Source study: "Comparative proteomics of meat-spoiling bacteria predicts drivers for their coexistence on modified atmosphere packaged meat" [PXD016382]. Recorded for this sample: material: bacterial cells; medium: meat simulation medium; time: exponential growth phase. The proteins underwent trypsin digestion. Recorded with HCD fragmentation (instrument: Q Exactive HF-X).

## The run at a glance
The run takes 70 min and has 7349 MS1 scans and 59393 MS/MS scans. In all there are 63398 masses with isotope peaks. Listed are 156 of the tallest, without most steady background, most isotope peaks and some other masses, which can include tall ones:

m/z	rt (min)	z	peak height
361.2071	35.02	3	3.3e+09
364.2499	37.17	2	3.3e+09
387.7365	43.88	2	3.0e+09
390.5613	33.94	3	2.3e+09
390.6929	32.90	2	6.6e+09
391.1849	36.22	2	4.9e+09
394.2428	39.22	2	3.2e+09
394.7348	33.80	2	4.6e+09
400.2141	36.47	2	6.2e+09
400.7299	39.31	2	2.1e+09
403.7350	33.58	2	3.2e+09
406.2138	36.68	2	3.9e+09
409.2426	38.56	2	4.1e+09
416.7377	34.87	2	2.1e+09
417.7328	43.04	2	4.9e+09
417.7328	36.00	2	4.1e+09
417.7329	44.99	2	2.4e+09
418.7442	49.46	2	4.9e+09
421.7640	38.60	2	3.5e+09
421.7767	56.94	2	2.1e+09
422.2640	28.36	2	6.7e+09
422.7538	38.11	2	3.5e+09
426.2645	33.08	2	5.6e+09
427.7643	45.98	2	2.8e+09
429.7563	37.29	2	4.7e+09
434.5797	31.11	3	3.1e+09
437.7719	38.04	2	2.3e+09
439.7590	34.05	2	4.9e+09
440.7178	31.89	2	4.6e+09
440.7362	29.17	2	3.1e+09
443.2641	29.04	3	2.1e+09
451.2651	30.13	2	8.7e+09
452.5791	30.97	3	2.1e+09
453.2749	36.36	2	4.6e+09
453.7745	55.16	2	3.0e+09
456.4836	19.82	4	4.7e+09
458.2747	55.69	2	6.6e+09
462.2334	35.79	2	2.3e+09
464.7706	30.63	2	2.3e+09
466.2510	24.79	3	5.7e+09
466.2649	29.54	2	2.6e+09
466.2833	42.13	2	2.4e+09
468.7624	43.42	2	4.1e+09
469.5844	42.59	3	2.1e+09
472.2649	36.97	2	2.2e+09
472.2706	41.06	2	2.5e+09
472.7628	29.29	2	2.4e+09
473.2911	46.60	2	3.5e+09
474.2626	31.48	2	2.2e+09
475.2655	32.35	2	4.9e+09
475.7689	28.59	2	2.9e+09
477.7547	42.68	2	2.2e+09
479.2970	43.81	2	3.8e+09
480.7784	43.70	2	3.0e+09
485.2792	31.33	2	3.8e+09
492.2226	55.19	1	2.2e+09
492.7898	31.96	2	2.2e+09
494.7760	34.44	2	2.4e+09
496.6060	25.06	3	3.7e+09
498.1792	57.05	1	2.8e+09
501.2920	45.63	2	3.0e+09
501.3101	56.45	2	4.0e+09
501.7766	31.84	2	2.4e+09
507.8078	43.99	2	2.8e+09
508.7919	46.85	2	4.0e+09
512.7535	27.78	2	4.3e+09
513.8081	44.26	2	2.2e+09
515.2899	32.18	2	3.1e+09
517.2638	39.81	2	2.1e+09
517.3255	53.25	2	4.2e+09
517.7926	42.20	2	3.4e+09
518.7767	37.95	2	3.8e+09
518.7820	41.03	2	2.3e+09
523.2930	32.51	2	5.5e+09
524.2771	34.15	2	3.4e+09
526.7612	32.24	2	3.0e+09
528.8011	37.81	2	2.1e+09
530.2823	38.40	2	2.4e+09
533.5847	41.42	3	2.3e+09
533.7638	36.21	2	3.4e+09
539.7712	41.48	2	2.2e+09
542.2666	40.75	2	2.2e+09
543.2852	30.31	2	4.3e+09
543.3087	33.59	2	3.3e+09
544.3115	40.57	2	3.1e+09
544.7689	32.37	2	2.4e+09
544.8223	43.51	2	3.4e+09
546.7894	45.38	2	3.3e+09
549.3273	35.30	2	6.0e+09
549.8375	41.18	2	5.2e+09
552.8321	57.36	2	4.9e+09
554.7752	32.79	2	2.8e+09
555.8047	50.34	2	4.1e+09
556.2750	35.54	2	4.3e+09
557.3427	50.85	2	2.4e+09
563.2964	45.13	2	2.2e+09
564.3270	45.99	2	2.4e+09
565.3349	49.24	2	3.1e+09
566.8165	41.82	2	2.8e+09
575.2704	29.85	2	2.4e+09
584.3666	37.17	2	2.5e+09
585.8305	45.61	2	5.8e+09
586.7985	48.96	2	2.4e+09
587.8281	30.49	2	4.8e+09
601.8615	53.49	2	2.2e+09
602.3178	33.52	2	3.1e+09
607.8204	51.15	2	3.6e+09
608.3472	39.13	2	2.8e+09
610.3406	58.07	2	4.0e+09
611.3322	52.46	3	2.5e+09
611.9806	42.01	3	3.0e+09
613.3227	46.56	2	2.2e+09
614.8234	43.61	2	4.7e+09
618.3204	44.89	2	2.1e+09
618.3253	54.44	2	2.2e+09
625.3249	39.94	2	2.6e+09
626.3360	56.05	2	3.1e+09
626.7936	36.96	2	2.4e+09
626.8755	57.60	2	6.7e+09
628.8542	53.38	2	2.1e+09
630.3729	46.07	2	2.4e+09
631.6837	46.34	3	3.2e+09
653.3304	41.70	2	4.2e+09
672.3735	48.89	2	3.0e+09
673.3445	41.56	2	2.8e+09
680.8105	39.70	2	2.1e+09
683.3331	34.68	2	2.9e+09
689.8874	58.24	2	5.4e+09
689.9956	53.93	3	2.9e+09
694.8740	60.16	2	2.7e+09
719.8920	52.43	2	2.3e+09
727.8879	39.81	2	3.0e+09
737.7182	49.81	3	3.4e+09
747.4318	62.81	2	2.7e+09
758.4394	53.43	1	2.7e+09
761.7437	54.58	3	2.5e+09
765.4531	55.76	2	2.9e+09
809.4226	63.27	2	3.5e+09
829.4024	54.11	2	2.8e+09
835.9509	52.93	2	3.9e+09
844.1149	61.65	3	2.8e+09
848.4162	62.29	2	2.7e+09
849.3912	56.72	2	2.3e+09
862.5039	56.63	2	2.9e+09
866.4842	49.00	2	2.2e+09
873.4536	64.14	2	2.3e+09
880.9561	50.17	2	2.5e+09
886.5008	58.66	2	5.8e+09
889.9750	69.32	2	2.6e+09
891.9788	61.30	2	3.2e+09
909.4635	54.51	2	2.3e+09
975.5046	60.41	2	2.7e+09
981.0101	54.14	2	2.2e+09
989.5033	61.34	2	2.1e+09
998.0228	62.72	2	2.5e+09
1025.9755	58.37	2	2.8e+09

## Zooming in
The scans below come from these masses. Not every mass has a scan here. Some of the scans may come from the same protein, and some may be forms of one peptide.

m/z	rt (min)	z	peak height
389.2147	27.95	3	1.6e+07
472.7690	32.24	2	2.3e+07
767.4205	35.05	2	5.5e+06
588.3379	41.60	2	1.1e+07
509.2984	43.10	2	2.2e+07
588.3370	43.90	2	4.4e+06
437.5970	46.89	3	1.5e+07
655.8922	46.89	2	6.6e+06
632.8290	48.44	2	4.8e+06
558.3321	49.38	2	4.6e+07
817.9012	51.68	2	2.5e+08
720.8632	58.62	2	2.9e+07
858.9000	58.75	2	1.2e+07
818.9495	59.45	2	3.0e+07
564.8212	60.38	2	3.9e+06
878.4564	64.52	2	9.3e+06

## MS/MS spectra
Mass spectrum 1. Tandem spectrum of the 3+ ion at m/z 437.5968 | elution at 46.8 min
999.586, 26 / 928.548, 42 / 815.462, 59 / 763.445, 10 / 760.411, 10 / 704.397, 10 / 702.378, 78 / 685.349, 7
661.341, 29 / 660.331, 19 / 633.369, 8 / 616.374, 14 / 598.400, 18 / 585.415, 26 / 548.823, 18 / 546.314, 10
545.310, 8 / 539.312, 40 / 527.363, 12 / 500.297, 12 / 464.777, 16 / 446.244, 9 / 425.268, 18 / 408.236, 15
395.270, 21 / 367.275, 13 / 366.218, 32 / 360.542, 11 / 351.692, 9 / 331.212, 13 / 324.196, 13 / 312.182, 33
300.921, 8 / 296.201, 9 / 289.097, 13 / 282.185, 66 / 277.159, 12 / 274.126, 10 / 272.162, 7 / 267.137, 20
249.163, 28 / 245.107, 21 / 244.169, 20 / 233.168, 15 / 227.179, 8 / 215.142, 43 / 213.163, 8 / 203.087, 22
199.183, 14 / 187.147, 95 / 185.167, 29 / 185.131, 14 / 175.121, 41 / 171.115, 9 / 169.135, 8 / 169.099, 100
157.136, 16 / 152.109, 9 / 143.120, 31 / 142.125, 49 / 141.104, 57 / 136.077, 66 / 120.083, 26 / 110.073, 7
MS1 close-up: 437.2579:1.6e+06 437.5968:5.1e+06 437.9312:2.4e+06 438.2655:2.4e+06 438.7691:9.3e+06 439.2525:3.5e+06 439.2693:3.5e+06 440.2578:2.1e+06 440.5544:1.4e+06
Annotation: H immonium = 110.073, Y immonium = 136.077, internal PA-CO = 141.104, internal AL-CO = 157.136, internal PA = 169.099, y1 = 175.121, internal AL = 185.131, a2 = 187.147, internal LL-CO = 199.183, b2 = 215.142, internal LL = 227.179, internal LY-CO = 249.163, internal LY = 277.159, internal PAL = 282.185, y2 = 312.182, y5(2+) = 351.692, y9(3+) = 366.218, internal PALL = 395.270, y6(2+) = 408.236, y3 = 425.268, y7(2+) = 464.777, y8(2+) = 500.297, y4 = 539.312, y9(2+) = 548.823, y5-NH3 = 685.349, y5 = 702.378, y6 = 815.462, y7 = 928.548
Peptide call: ITPALLYNIHR
Conf.: 0.99
Source protein: Insulinase family protein (KIJ12_09050, A0A9Q3XUX4)

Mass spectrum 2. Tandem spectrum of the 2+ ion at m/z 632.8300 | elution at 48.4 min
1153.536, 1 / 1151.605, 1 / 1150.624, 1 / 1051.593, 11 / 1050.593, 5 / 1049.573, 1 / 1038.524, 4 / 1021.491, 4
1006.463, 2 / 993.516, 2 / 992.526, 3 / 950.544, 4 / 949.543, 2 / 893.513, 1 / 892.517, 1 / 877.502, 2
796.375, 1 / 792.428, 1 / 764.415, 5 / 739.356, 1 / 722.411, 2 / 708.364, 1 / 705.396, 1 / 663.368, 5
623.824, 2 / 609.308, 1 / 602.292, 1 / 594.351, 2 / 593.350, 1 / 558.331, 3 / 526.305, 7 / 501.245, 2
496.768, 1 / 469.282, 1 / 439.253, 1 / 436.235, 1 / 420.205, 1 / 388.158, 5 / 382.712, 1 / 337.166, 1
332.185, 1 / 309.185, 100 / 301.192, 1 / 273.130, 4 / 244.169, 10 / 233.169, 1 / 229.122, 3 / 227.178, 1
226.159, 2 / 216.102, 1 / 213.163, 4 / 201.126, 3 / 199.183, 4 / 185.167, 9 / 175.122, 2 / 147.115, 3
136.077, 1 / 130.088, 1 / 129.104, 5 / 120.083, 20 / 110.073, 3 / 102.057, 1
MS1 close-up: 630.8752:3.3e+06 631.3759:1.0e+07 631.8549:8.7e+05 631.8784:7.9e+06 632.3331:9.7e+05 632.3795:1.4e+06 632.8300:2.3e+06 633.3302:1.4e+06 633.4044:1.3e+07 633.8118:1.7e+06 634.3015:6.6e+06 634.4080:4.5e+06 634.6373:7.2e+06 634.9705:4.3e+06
Annotation: H immonium = 110.073, y1-H2O = 129.104, y1-NH3 = 130.088, y1 = 147.115, y2-H2O = 226.159, y2 = 244.169, b2 = 273.130, y6(2+) = 332.185, y7(2+) = 382.712, b3 = 388.158, internal HGPQ = 420.205, y8(2+) = 439.253, y4 = 469.282, y9(2+) = 496.768, b4 = 501.245, y5 = 526.305, b5 = 602.292, precursor-H2O(2+) = 623.824, y6 = 663.368, b6 = 739.356, y7 = 764.415, b7 = 796.375, y8 = 877.502, y9 = 992.526, b9 = 1021.491
Peptide call: (fo)-MLDLTHGPQPK
Conf.: 0.85
Other candidates: anything else, 0.15
Source protein: CPBP family intramembrane metalloprotease (KIJ12_03395, A0A9Q3SX41)

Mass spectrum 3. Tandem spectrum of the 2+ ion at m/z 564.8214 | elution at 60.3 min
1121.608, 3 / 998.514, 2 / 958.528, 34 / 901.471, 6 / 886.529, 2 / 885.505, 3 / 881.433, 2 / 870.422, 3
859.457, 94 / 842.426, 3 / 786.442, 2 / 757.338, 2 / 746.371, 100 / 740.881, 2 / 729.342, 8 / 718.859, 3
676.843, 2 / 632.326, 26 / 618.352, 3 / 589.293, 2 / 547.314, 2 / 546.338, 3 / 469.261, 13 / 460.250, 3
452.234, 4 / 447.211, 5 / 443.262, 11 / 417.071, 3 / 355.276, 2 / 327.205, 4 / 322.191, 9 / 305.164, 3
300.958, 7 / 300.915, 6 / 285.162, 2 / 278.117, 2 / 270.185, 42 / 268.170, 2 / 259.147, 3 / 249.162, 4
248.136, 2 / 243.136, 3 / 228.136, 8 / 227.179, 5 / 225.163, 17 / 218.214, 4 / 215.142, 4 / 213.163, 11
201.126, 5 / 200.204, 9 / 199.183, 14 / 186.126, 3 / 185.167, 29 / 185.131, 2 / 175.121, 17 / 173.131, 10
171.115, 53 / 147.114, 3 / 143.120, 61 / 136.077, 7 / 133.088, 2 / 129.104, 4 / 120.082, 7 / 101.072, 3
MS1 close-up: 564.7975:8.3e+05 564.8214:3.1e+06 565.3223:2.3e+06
Annotation: F immonium = 120.082, Y immonium = 136.077, a2 = 143.120, b2 = 171.115, y1 = 175.121, internal LV-CO = 185.167, internal LV = 213.163, internal IN = 228.136, b3 = 270.185, internal NY = 278.117, y2-NH3 = 305.164, y2 = 322.191, internal VIN = 327.205, y3-NH3 = 452.234, y3 = 469.261, y4 = 632.326, y5-NH3 = 729.342, y5 = 746.371, y6-NH3 = 842.426, y6 = 859.457, y7 = 958.528
Peptide call: GLVINYFFR
Conf.: 0.99
Source protein: CPBP family intramembrane metalloprotease (KIJ12_03395, A0A9Q3SX41)

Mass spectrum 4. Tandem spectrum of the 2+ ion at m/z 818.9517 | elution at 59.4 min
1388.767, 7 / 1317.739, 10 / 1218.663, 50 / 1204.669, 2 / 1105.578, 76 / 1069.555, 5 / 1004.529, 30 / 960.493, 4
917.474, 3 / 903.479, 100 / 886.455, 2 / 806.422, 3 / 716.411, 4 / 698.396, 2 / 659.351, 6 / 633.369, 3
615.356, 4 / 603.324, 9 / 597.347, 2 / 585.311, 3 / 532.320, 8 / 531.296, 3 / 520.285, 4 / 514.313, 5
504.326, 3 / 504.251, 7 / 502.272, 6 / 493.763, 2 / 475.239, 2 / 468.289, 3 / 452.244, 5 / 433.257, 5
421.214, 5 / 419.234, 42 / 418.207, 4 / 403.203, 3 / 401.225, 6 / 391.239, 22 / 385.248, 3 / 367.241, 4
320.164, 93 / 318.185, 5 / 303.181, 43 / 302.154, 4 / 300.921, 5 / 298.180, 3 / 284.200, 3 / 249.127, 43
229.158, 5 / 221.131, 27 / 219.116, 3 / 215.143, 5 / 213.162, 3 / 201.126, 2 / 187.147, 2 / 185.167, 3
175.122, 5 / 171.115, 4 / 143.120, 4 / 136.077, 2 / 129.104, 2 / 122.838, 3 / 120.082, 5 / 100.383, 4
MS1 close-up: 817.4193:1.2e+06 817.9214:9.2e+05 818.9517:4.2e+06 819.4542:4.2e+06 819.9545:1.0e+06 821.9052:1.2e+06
Annotation: F immonium = 120.082, internal AV-CO = 143.120, internal AV = 171.115, y1 = 175.122, internal VI-CO = 185.167, internal IT-CO = 187.147, internal VI = 213.162, internal IT = 215.143, internal FA = 219.116, a2 = 221.131, b2 = 249.127, internal AVI = 284.200, b3-H2O = 302.154, y2 = 303.181, internal FAV = 318.185, b3 = 320.164, internal AVIT = 385.248, a4 = 391.239, b4-H2O = 401.225, internal TPFG = 403.203, y3 = 418.207, b4 = 419.234, y8(2+) = 452.244, y9-H2O(2+) = 493.763, a5 = 504.326, b5-H2O = 514.313, y4 = 531.296, b5 = 532.320, y5-NH3 = 585.311, b6-H2O = 615.356, b6 = 633.369, y6 = 659.351, b7-H2O = 716.411, y7 = 806.422, y8-NH3 = 886.455, y8 = 903.479, y9 = 1004.529, y10 = 1105.578, y11 = 1218.663, y12 = 1317.739, y13 = 1388.767
Peptide call: TFAVITTPFGALDQR
Conf.: 0.99
Source protein: Insulinase family protein (KIJ12_09050, A0A9Q3XUX4)

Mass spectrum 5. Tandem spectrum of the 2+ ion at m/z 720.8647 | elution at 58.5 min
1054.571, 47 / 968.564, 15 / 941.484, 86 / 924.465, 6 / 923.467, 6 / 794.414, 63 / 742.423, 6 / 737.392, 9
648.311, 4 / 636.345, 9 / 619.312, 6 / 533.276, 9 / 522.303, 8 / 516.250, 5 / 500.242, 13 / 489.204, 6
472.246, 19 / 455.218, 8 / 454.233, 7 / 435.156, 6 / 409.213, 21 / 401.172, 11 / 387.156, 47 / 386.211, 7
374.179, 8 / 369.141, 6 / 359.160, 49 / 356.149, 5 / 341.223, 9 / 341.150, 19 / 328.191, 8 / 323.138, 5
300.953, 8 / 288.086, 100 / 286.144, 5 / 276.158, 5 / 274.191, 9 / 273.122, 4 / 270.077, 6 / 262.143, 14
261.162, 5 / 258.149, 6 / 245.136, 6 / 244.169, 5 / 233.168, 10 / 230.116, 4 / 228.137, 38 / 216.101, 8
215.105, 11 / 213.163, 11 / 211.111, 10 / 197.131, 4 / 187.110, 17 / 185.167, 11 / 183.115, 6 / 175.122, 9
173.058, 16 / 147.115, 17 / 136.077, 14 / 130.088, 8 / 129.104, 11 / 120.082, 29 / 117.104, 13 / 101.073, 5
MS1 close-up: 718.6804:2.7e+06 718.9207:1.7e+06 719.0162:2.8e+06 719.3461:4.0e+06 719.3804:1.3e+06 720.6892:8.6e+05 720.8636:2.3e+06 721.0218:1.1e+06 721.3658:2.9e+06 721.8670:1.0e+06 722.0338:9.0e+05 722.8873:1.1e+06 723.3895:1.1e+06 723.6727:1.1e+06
Annotation: F immonium = 120.082, y1-H2O = 129.104, y1-NH3 = 130.088, y1 = 147.115, b2 = 173.058, internal VL-CO = 185.167, internal DV-CO = 187.110, internal VL = 213.163, internal DV = 215.105, internal TN = 216.101, internal NL = 228.137, internal LF-CO = 233.168, internal LF = 261.162, y2 = 262.143, b3-H2O = 270.077, internal GTN = 273.122, b3 = 288.086, internal DVL = 328.191, a4 = 359.160, b4-H2O = 369.141, internal GTNL = 386.211, b4 = 387.156, y3 = 409.213, a5 = 472.246, b5 = 500.242, y4 = 522.303, y5-NH3 = 619.312, y5 = 636.345, y6 = 737.392, y7 = 794.414, y8-H2O = 923.467, y8-NH3 = 924.465, y8 = 941.484, y9 = 1054.571
Peptide call: GDDVLFGTNLFDK
Conf.: 0.99
Source protein: Insulinase family protein (KIJ12_09050, A0A9Q3XUX4)

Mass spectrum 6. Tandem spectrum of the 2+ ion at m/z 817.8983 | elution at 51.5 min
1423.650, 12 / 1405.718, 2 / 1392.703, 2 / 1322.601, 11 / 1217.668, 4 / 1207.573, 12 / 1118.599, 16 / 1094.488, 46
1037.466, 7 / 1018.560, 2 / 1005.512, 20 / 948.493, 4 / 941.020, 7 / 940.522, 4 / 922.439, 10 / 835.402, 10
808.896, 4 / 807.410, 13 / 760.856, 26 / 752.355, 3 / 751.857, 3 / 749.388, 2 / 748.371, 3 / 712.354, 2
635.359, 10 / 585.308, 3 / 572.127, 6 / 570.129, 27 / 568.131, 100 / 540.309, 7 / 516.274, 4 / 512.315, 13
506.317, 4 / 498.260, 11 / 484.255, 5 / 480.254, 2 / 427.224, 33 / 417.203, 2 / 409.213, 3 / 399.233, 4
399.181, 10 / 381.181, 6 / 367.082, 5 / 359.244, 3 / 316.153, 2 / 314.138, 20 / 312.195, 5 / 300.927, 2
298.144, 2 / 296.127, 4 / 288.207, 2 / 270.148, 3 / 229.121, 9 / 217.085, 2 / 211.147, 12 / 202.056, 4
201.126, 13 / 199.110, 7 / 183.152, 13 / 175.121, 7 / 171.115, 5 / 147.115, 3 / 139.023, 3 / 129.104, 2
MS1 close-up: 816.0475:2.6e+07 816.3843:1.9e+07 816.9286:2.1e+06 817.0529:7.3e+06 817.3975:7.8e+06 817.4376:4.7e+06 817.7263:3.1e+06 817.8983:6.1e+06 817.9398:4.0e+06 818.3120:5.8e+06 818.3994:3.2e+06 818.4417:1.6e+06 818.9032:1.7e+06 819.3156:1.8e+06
Annotation: no assignments
Peptide call: no reliable match

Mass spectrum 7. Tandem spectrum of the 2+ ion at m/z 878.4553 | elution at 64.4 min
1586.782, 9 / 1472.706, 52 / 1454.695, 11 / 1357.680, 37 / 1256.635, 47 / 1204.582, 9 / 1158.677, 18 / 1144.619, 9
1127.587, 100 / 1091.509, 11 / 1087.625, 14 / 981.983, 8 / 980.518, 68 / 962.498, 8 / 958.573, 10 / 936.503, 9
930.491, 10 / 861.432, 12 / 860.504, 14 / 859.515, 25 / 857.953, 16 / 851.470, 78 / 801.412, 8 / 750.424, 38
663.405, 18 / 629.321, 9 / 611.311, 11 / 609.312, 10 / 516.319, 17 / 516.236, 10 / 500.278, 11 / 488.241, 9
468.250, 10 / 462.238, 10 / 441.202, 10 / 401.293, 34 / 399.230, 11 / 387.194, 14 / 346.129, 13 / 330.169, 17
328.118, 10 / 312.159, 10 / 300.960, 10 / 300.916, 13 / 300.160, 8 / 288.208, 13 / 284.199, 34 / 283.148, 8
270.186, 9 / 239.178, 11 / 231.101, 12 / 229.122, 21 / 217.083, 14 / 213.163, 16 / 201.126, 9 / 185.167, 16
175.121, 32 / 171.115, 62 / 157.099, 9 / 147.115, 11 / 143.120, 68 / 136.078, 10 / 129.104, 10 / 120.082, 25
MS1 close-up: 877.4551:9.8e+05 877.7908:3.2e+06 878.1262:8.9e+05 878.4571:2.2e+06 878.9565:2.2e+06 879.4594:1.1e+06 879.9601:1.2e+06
Annotation: F immonium = 120.082, a2 = 143.120, b2 = 171.115, y1 = 175.121, internal ID-CO = 201.126, internal DT = 217.083, internal ID = 229.122, internal TE = 231.101, b3 = 284.199, y2 = 288.208, internal IDT-H2O = 312.159, internal DTE-H2O = 328.118, internal IDT = 330.169, internal DTE = 346.129, b4 = 399.230, y3 = 401.293, b5 = 500.278, y4 = 516.319, b6-H2O = 611.311, b6 = 629.321, y6 = 750.424, y7 = 851.470, y8-H2O = 962.498, y8 = 980.518, y9 = 1127.587, y10 = 1256.635, y11 = 1357.680, y12-H2O = 1454.695, y12 = 1472.706
Peptide call: GIIDTEFETSFDLLR
Conf.: 0.99
Source protein: Insulinase family protein (KIJ12_09050, A0A9Q3XUX4)

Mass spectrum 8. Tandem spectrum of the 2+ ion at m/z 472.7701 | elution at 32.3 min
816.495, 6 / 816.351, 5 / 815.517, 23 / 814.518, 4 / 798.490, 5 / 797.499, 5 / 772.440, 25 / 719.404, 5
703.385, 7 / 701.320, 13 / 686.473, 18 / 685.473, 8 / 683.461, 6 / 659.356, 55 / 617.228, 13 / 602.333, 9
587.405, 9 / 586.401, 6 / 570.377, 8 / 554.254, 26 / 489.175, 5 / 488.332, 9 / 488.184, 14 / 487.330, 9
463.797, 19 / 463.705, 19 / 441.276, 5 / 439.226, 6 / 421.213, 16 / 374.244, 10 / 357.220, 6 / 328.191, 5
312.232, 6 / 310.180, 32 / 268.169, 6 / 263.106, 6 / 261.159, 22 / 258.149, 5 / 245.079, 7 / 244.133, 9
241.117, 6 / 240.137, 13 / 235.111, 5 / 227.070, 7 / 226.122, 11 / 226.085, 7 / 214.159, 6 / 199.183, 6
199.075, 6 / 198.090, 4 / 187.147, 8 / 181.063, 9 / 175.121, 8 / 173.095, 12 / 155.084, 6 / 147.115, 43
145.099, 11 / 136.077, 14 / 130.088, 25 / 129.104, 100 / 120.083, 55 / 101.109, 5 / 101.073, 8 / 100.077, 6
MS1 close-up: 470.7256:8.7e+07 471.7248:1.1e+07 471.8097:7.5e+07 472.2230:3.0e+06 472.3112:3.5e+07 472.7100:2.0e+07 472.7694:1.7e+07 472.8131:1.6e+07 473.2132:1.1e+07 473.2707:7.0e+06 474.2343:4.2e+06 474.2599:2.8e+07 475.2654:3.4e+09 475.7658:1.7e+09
Annotation: Q immonium = 101.073, a2 = 145.099, b2-H2O = 155.084, b2 = 173.095, y1 = 175.121, b3-H2O = 268.169, y5 = 602.333, y6 = 659.356, y7 = 772.440
Peptide call: ATLGEGIQR
Conf.: 0.98
Source protein: Insulinase family protein (KIJ12_09050, A0A9Q3XUX4)
Likely also present: KEVVLLNK [z=2] - y1 = 147.115, b2 = 258.149, y2 = 261.159, b3 = 357.220, y3 = 374.244, y4 = 487.330, y5 = 586.401, y6 = 685.473, y7 = 814.518

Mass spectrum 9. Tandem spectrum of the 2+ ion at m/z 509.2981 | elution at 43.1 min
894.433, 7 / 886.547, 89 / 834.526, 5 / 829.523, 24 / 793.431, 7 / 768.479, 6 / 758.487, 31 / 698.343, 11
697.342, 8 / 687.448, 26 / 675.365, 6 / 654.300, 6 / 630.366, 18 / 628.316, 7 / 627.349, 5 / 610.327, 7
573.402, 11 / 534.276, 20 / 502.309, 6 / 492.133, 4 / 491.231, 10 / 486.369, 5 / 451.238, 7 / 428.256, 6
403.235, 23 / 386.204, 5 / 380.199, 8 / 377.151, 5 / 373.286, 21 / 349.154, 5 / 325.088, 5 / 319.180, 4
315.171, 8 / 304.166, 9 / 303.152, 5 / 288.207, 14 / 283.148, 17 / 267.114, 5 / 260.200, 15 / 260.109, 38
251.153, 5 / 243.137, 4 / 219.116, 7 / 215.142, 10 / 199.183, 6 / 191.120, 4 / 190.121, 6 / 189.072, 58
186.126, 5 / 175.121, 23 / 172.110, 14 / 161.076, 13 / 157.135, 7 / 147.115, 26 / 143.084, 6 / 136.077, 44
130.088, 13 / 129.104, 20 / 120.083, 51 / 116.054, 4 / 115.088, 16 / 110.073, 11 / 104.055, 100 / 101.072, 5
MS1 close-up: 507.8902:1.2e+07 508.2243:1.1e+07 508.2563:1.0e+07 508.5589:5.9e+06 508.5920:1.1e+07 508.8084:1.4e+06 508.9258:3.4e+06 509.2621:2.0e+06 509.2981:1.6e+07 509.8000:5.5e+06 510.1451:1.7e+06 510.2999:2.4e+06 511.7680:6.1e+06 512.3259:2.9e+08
Annotation: no assignments
Peptide call: no peptide assigned

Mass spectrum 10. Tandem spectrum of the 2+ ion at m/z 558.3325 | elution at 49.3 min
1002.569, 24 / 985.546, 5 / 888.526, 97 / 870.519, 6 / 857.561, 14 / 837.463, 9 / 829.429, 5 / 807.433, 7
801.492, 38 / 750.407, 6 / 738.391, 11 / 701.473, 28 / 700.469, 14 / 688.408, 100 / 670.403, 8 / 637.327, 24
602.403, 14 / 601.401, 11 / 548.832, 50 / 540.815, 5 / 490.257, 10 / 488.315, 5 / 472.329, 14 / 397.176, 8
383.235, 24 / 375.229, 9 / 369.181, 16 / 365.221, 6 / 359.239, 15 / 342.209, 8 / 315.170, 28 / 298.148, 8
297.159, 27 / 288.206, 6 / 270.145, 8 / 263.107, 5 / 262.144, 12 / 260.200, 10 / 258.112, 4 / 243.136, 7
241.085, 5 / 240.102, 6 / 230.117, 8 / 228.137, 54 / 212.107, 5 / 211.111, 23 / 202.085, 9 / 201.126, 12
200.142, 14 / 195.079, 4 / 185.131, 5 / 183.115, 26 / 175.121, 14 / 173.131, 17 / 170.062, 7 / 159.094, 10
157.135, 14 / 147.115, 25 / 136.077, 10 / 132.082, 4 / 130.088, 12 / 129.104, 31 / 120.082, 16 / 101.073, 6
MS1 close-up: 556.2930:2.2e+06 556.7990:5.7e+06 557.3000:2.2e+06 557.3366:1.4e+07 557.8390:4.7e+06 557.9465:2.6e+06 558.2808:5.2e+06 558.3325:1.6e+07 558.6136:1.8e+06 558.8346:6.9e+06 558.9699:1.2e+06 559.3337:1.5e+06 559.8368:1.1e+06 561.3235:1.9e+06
Annotation: internal IA-CO = 157.135, internal SL-CO = 173.131, y1 = 175.121, internal SL-H2O = 183.115, internal IA = 185.131, a2 = 200.142, internal SL = 201.126, internal NS = 202.085, b2-NH3 = 211.111, b2 = 228.137, internal LE = 243.136, y2 = 288.206, b3-H2O = 297.159, b3 = 315.170, y4 = 472.329, y6 = 688.408, y7 = 801.492, y8-H2O = 870.519, y8 = 888.526, y9-NH3 = 985.546, y9 = 1002.569
Peptide call: LNSLESIALR
Conf.: 0.99
Source protein: Insulinase family protein (KIJ12_09050, A0A9Q3XUX4)

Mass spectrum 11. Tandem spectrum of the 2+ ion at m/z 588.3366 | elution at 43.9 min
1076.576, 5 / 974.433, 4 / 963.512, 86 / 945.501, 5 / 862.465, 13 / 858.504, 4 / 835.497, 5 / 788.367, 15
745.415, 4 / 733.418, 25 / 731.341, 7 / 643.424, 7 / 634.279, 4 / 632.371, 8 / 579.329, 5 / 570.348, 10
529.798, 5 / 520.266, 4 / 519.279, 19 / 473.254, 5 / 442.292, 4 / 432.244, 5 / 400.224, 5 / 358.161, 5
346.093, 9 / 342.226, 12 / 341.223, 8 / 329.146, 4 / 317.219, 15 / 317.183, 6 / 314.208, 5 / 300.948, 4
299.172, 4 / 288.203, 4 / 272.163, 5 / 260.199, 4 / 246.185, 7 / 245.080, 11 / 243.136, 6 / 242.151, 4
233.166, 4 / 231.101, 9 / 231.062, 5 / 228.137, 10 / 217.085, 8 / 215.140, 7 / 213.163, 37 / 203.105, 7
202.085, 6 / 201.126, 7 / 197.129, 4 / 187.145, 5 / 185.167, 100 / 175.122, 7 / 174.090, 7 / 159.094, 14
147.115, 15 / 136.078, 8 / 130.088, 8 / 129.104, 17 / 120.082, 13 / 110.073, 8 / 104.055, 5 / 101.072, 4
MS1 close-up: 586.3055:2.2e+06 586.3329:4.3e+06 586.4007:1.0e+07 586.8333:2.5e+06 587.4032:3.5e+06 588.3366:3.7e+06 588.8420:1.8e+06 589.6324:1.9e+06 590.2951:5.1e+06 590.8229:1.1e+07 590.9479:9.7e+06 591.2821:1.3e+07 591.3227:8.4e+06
Annotation: y1-H2O = 129.104, y1-NH3 = 130.088, y1 = 147.115, a2 = 185.167, internal IT-CO = 187.145, internal IT-H2O = 197.129, internal LS = 201.126, internal TE-CO = 203.105, b2 = 213.163, internal IT = 215.140, internal TE = 231.101, y2 = 260.199, b3 = 314.208, y3 = 317.219, y4 = 432.244, y9-H2O(2+) = 473.254, y5 = 519.279, y10-H2O(2+) = 529.798, precursor-H2O(2+) = 579.329, y6 = 632.371, y7 = 733.418, y8 = 862.465, y9-H2O = 945.501, y9 = 963.512, y10 = 1076.576
Peptide call: VITETLSN(deam)GLK
Conf.: 0.99
Source protein: Insulinase family protein (KIJ12_09050, A0A9Q3XUX4)

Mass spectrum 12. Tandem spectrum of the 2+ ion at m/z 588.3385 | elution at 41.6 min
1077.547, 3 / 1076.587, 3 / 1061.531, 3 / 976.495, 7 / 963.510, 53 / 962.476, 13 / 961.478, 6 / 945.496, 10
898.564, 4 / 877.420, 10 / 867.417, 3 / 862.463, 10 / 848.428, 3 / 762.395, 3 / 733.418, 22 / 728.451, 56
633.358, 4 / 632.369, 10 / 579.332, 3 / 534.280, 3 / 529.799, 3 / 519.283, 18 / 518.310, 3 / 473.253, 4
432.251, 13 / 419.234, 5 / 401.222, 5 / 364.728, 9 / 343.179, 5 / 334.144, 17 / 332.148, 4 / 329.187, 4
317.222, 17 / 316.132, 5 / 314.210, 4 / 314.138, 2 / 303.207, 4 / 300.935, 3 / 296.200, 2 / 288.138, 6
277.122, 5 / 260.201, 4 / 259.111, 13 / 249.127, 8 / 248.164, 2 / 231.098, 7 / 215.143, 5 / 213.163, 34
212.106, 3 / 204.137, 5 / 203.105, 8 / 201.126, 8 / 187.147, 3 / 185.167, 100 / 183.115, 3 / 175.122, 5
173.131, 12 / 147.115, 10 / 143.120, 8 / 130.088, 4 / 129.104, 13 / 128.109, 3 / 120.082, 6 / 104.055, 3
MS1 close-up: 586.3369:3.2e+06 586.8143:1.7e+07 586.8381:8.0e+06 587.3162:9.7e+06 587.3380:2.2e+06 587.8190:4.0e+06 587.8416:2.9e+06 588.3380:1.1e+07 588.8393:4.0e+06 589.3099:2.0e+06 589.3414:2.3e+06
Same precursor as scan 11, but 2 min earlier. Recurring here: scan 11's y2, y3, y4, y5, y6, y7, y8 and y9.
Annotation: y1-H2O = 129.104, y1-NH3 = 130.088, y1 = 147.115, internal LS-CO = 173.131, internal LS-H2O = 183.115, a2 = 185.167, internal IT-CO = 187.147, internal LS = 201.126, b2 = 213.163, internal IT = 215.143, y2 = 260.201, b3-H2O = 296.200, internal TET-H2O = 314.138, b3 = 314.210, y3 = 317.222, internal TET = 332.148, y4 = 432.251, y9-H2O(2+) = 473.253, y5 = 519.283, y10-H2O(2+) = 529.799, precursor-H2O(2+) = 579.332, y6 = 632.369, y7 = 733.418, y8 = 862.463, y9-H2O = 945.496, y9 = 963.510
Peptide call: VITETLSN(deam)GLK
Conf.: 0.99
Source protein: Insulinase family protein (KIJ12_09050, A0A9Q3XUX4)

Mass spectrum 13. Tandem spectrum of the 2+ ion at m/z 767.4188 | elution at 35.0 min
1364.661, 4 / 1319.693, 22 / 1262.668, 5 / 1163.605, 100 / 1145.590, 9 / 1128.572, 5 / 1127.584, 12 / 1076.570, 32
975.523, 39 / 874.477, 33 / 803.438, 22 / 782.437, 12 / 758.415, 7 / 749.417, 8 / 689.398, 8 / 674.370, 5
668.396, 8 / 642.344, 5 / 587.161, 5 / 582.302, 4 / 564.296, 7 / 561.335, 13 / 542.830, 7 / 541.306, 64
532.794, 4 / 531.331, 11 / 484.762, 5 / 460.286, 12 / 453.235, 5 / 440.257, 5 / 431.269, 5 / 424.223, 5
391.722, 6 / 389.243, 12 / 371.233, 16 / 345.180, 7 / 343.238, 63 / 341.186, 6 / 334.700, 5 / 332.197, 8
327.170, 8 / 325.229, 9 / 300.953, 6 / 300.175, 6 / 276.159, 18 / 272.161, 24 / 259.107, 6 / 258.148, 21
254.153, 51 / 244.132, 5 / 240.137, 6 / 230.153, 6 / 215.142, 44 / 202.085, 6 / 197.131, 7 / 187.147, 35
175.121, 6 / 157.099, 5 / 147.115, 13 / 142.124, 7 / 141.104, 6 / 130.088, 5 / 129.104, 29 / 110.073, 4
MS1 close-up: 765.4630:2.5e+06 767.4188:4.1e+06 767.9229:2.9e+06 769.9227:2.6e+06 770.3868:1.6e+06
Annotation: y1-H2O = 129.104, y1-NH3 = 130.088, y1 = 147.115, internal GV = 157.099, a2 = 187.147, b2-H2O = 197.131, b2 = 215.142, internal GVS = 244.132, b3-H2O = 254.153, y2-H2O = 258.148, b3 = 272.161, y2 = 276.159, a4 = 343.238, internal TGVS = 345.180, b4 = 371.233, y3 = 389.243, b5-H2O = 440.257, y4 = 460.286, b6-H2O = 541.306, y5 = 561.335, y11(2+) = 582.302, b7-H2O = 642.344, y6 = 689.398, precursor-H2O(2+) = 758.415, y7 = 803.438, y8 = 874.477, y9 = 975.523, y10 = 1076.570, b12-H2O = 1127.584, b12-NH3 = 1128.572, b12 = 1145.590, y11 = 1163.605, y12 = 1262.668, y13 = 1319.693
Peptide call: LTGVSTTANQTAIEK
Conf.: 0.99
Source protein: CPBP family intramembrane metalloprotease (KIJ12_03395, A0A9Q3SX41)

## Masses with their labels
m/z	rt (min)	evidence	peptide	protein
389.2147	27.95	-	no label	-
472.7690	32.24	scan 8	ATLGEGIQR	Insulinase family protein (A0A9Q3XUX4)
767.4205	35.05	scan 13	LTGVSTTANQTAIEK	CPBP family intramembrane metalloprotease (A0A9Q3SX41)
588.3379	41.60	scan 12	VITETLSN(deam)GLK	Insulinase family protein (A0A9Q3XUX4)
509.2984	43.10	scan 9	no label	-
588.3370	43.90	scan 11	VITETLSN(deam)GLK	Insulinase family protein (A0A9Q3XUX4)
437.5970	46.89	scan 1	ITPALLYNIHR	Insulinase family protein (A0A9Q3XUX4)
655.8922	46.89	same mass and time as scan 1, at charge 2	ITPALLYNIHR	Insulinase family protein (A0A9Q3XUX4)
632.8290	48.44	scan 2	(fo)-MLDLTHGPQPK	CPBP family intramembrane metalloprotease (A0A9Q3SX41)
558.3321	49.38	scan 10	LNSLESIALR	Insulinase family protein (A0A9Q3XUX4)
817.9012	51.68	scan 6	no label	-
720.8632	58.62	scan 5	GDDVLFGTNLFDK	Insulinase family protein (A0A9Q3XUX4)
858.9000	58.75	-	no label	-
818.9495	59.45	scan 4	TFAVITTPFGALDQR	Insulinase family protein (A0A9Q3XUX4)
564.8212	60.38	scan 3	GLVINYFFR	CPBP family intramembrane metalloprotease (A0A9Q3SX41)
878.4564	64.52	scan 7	GIIDTEFETSFDLLR	Insulinase family protein (A0A9Q3XUX4)

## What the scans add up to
- Scans 1, 4, 5, 7, 8, 10, 11 and 12: 7 peptides of Insulinase family protein (KIJ12_09050, A0A9Q3XUX4). These scans cover residues 13-23, 35-49, 181-191, 301-315 and 360-391 of its 423 residues.
- Scans 2, 3 and 13: 3 peptides of CPBP family intramembrane metalloprotease (KIJ12_03395, A0A9Q3SX41). These scans cover residues 1-11, 112-126 and 156-164 of its 244 residues.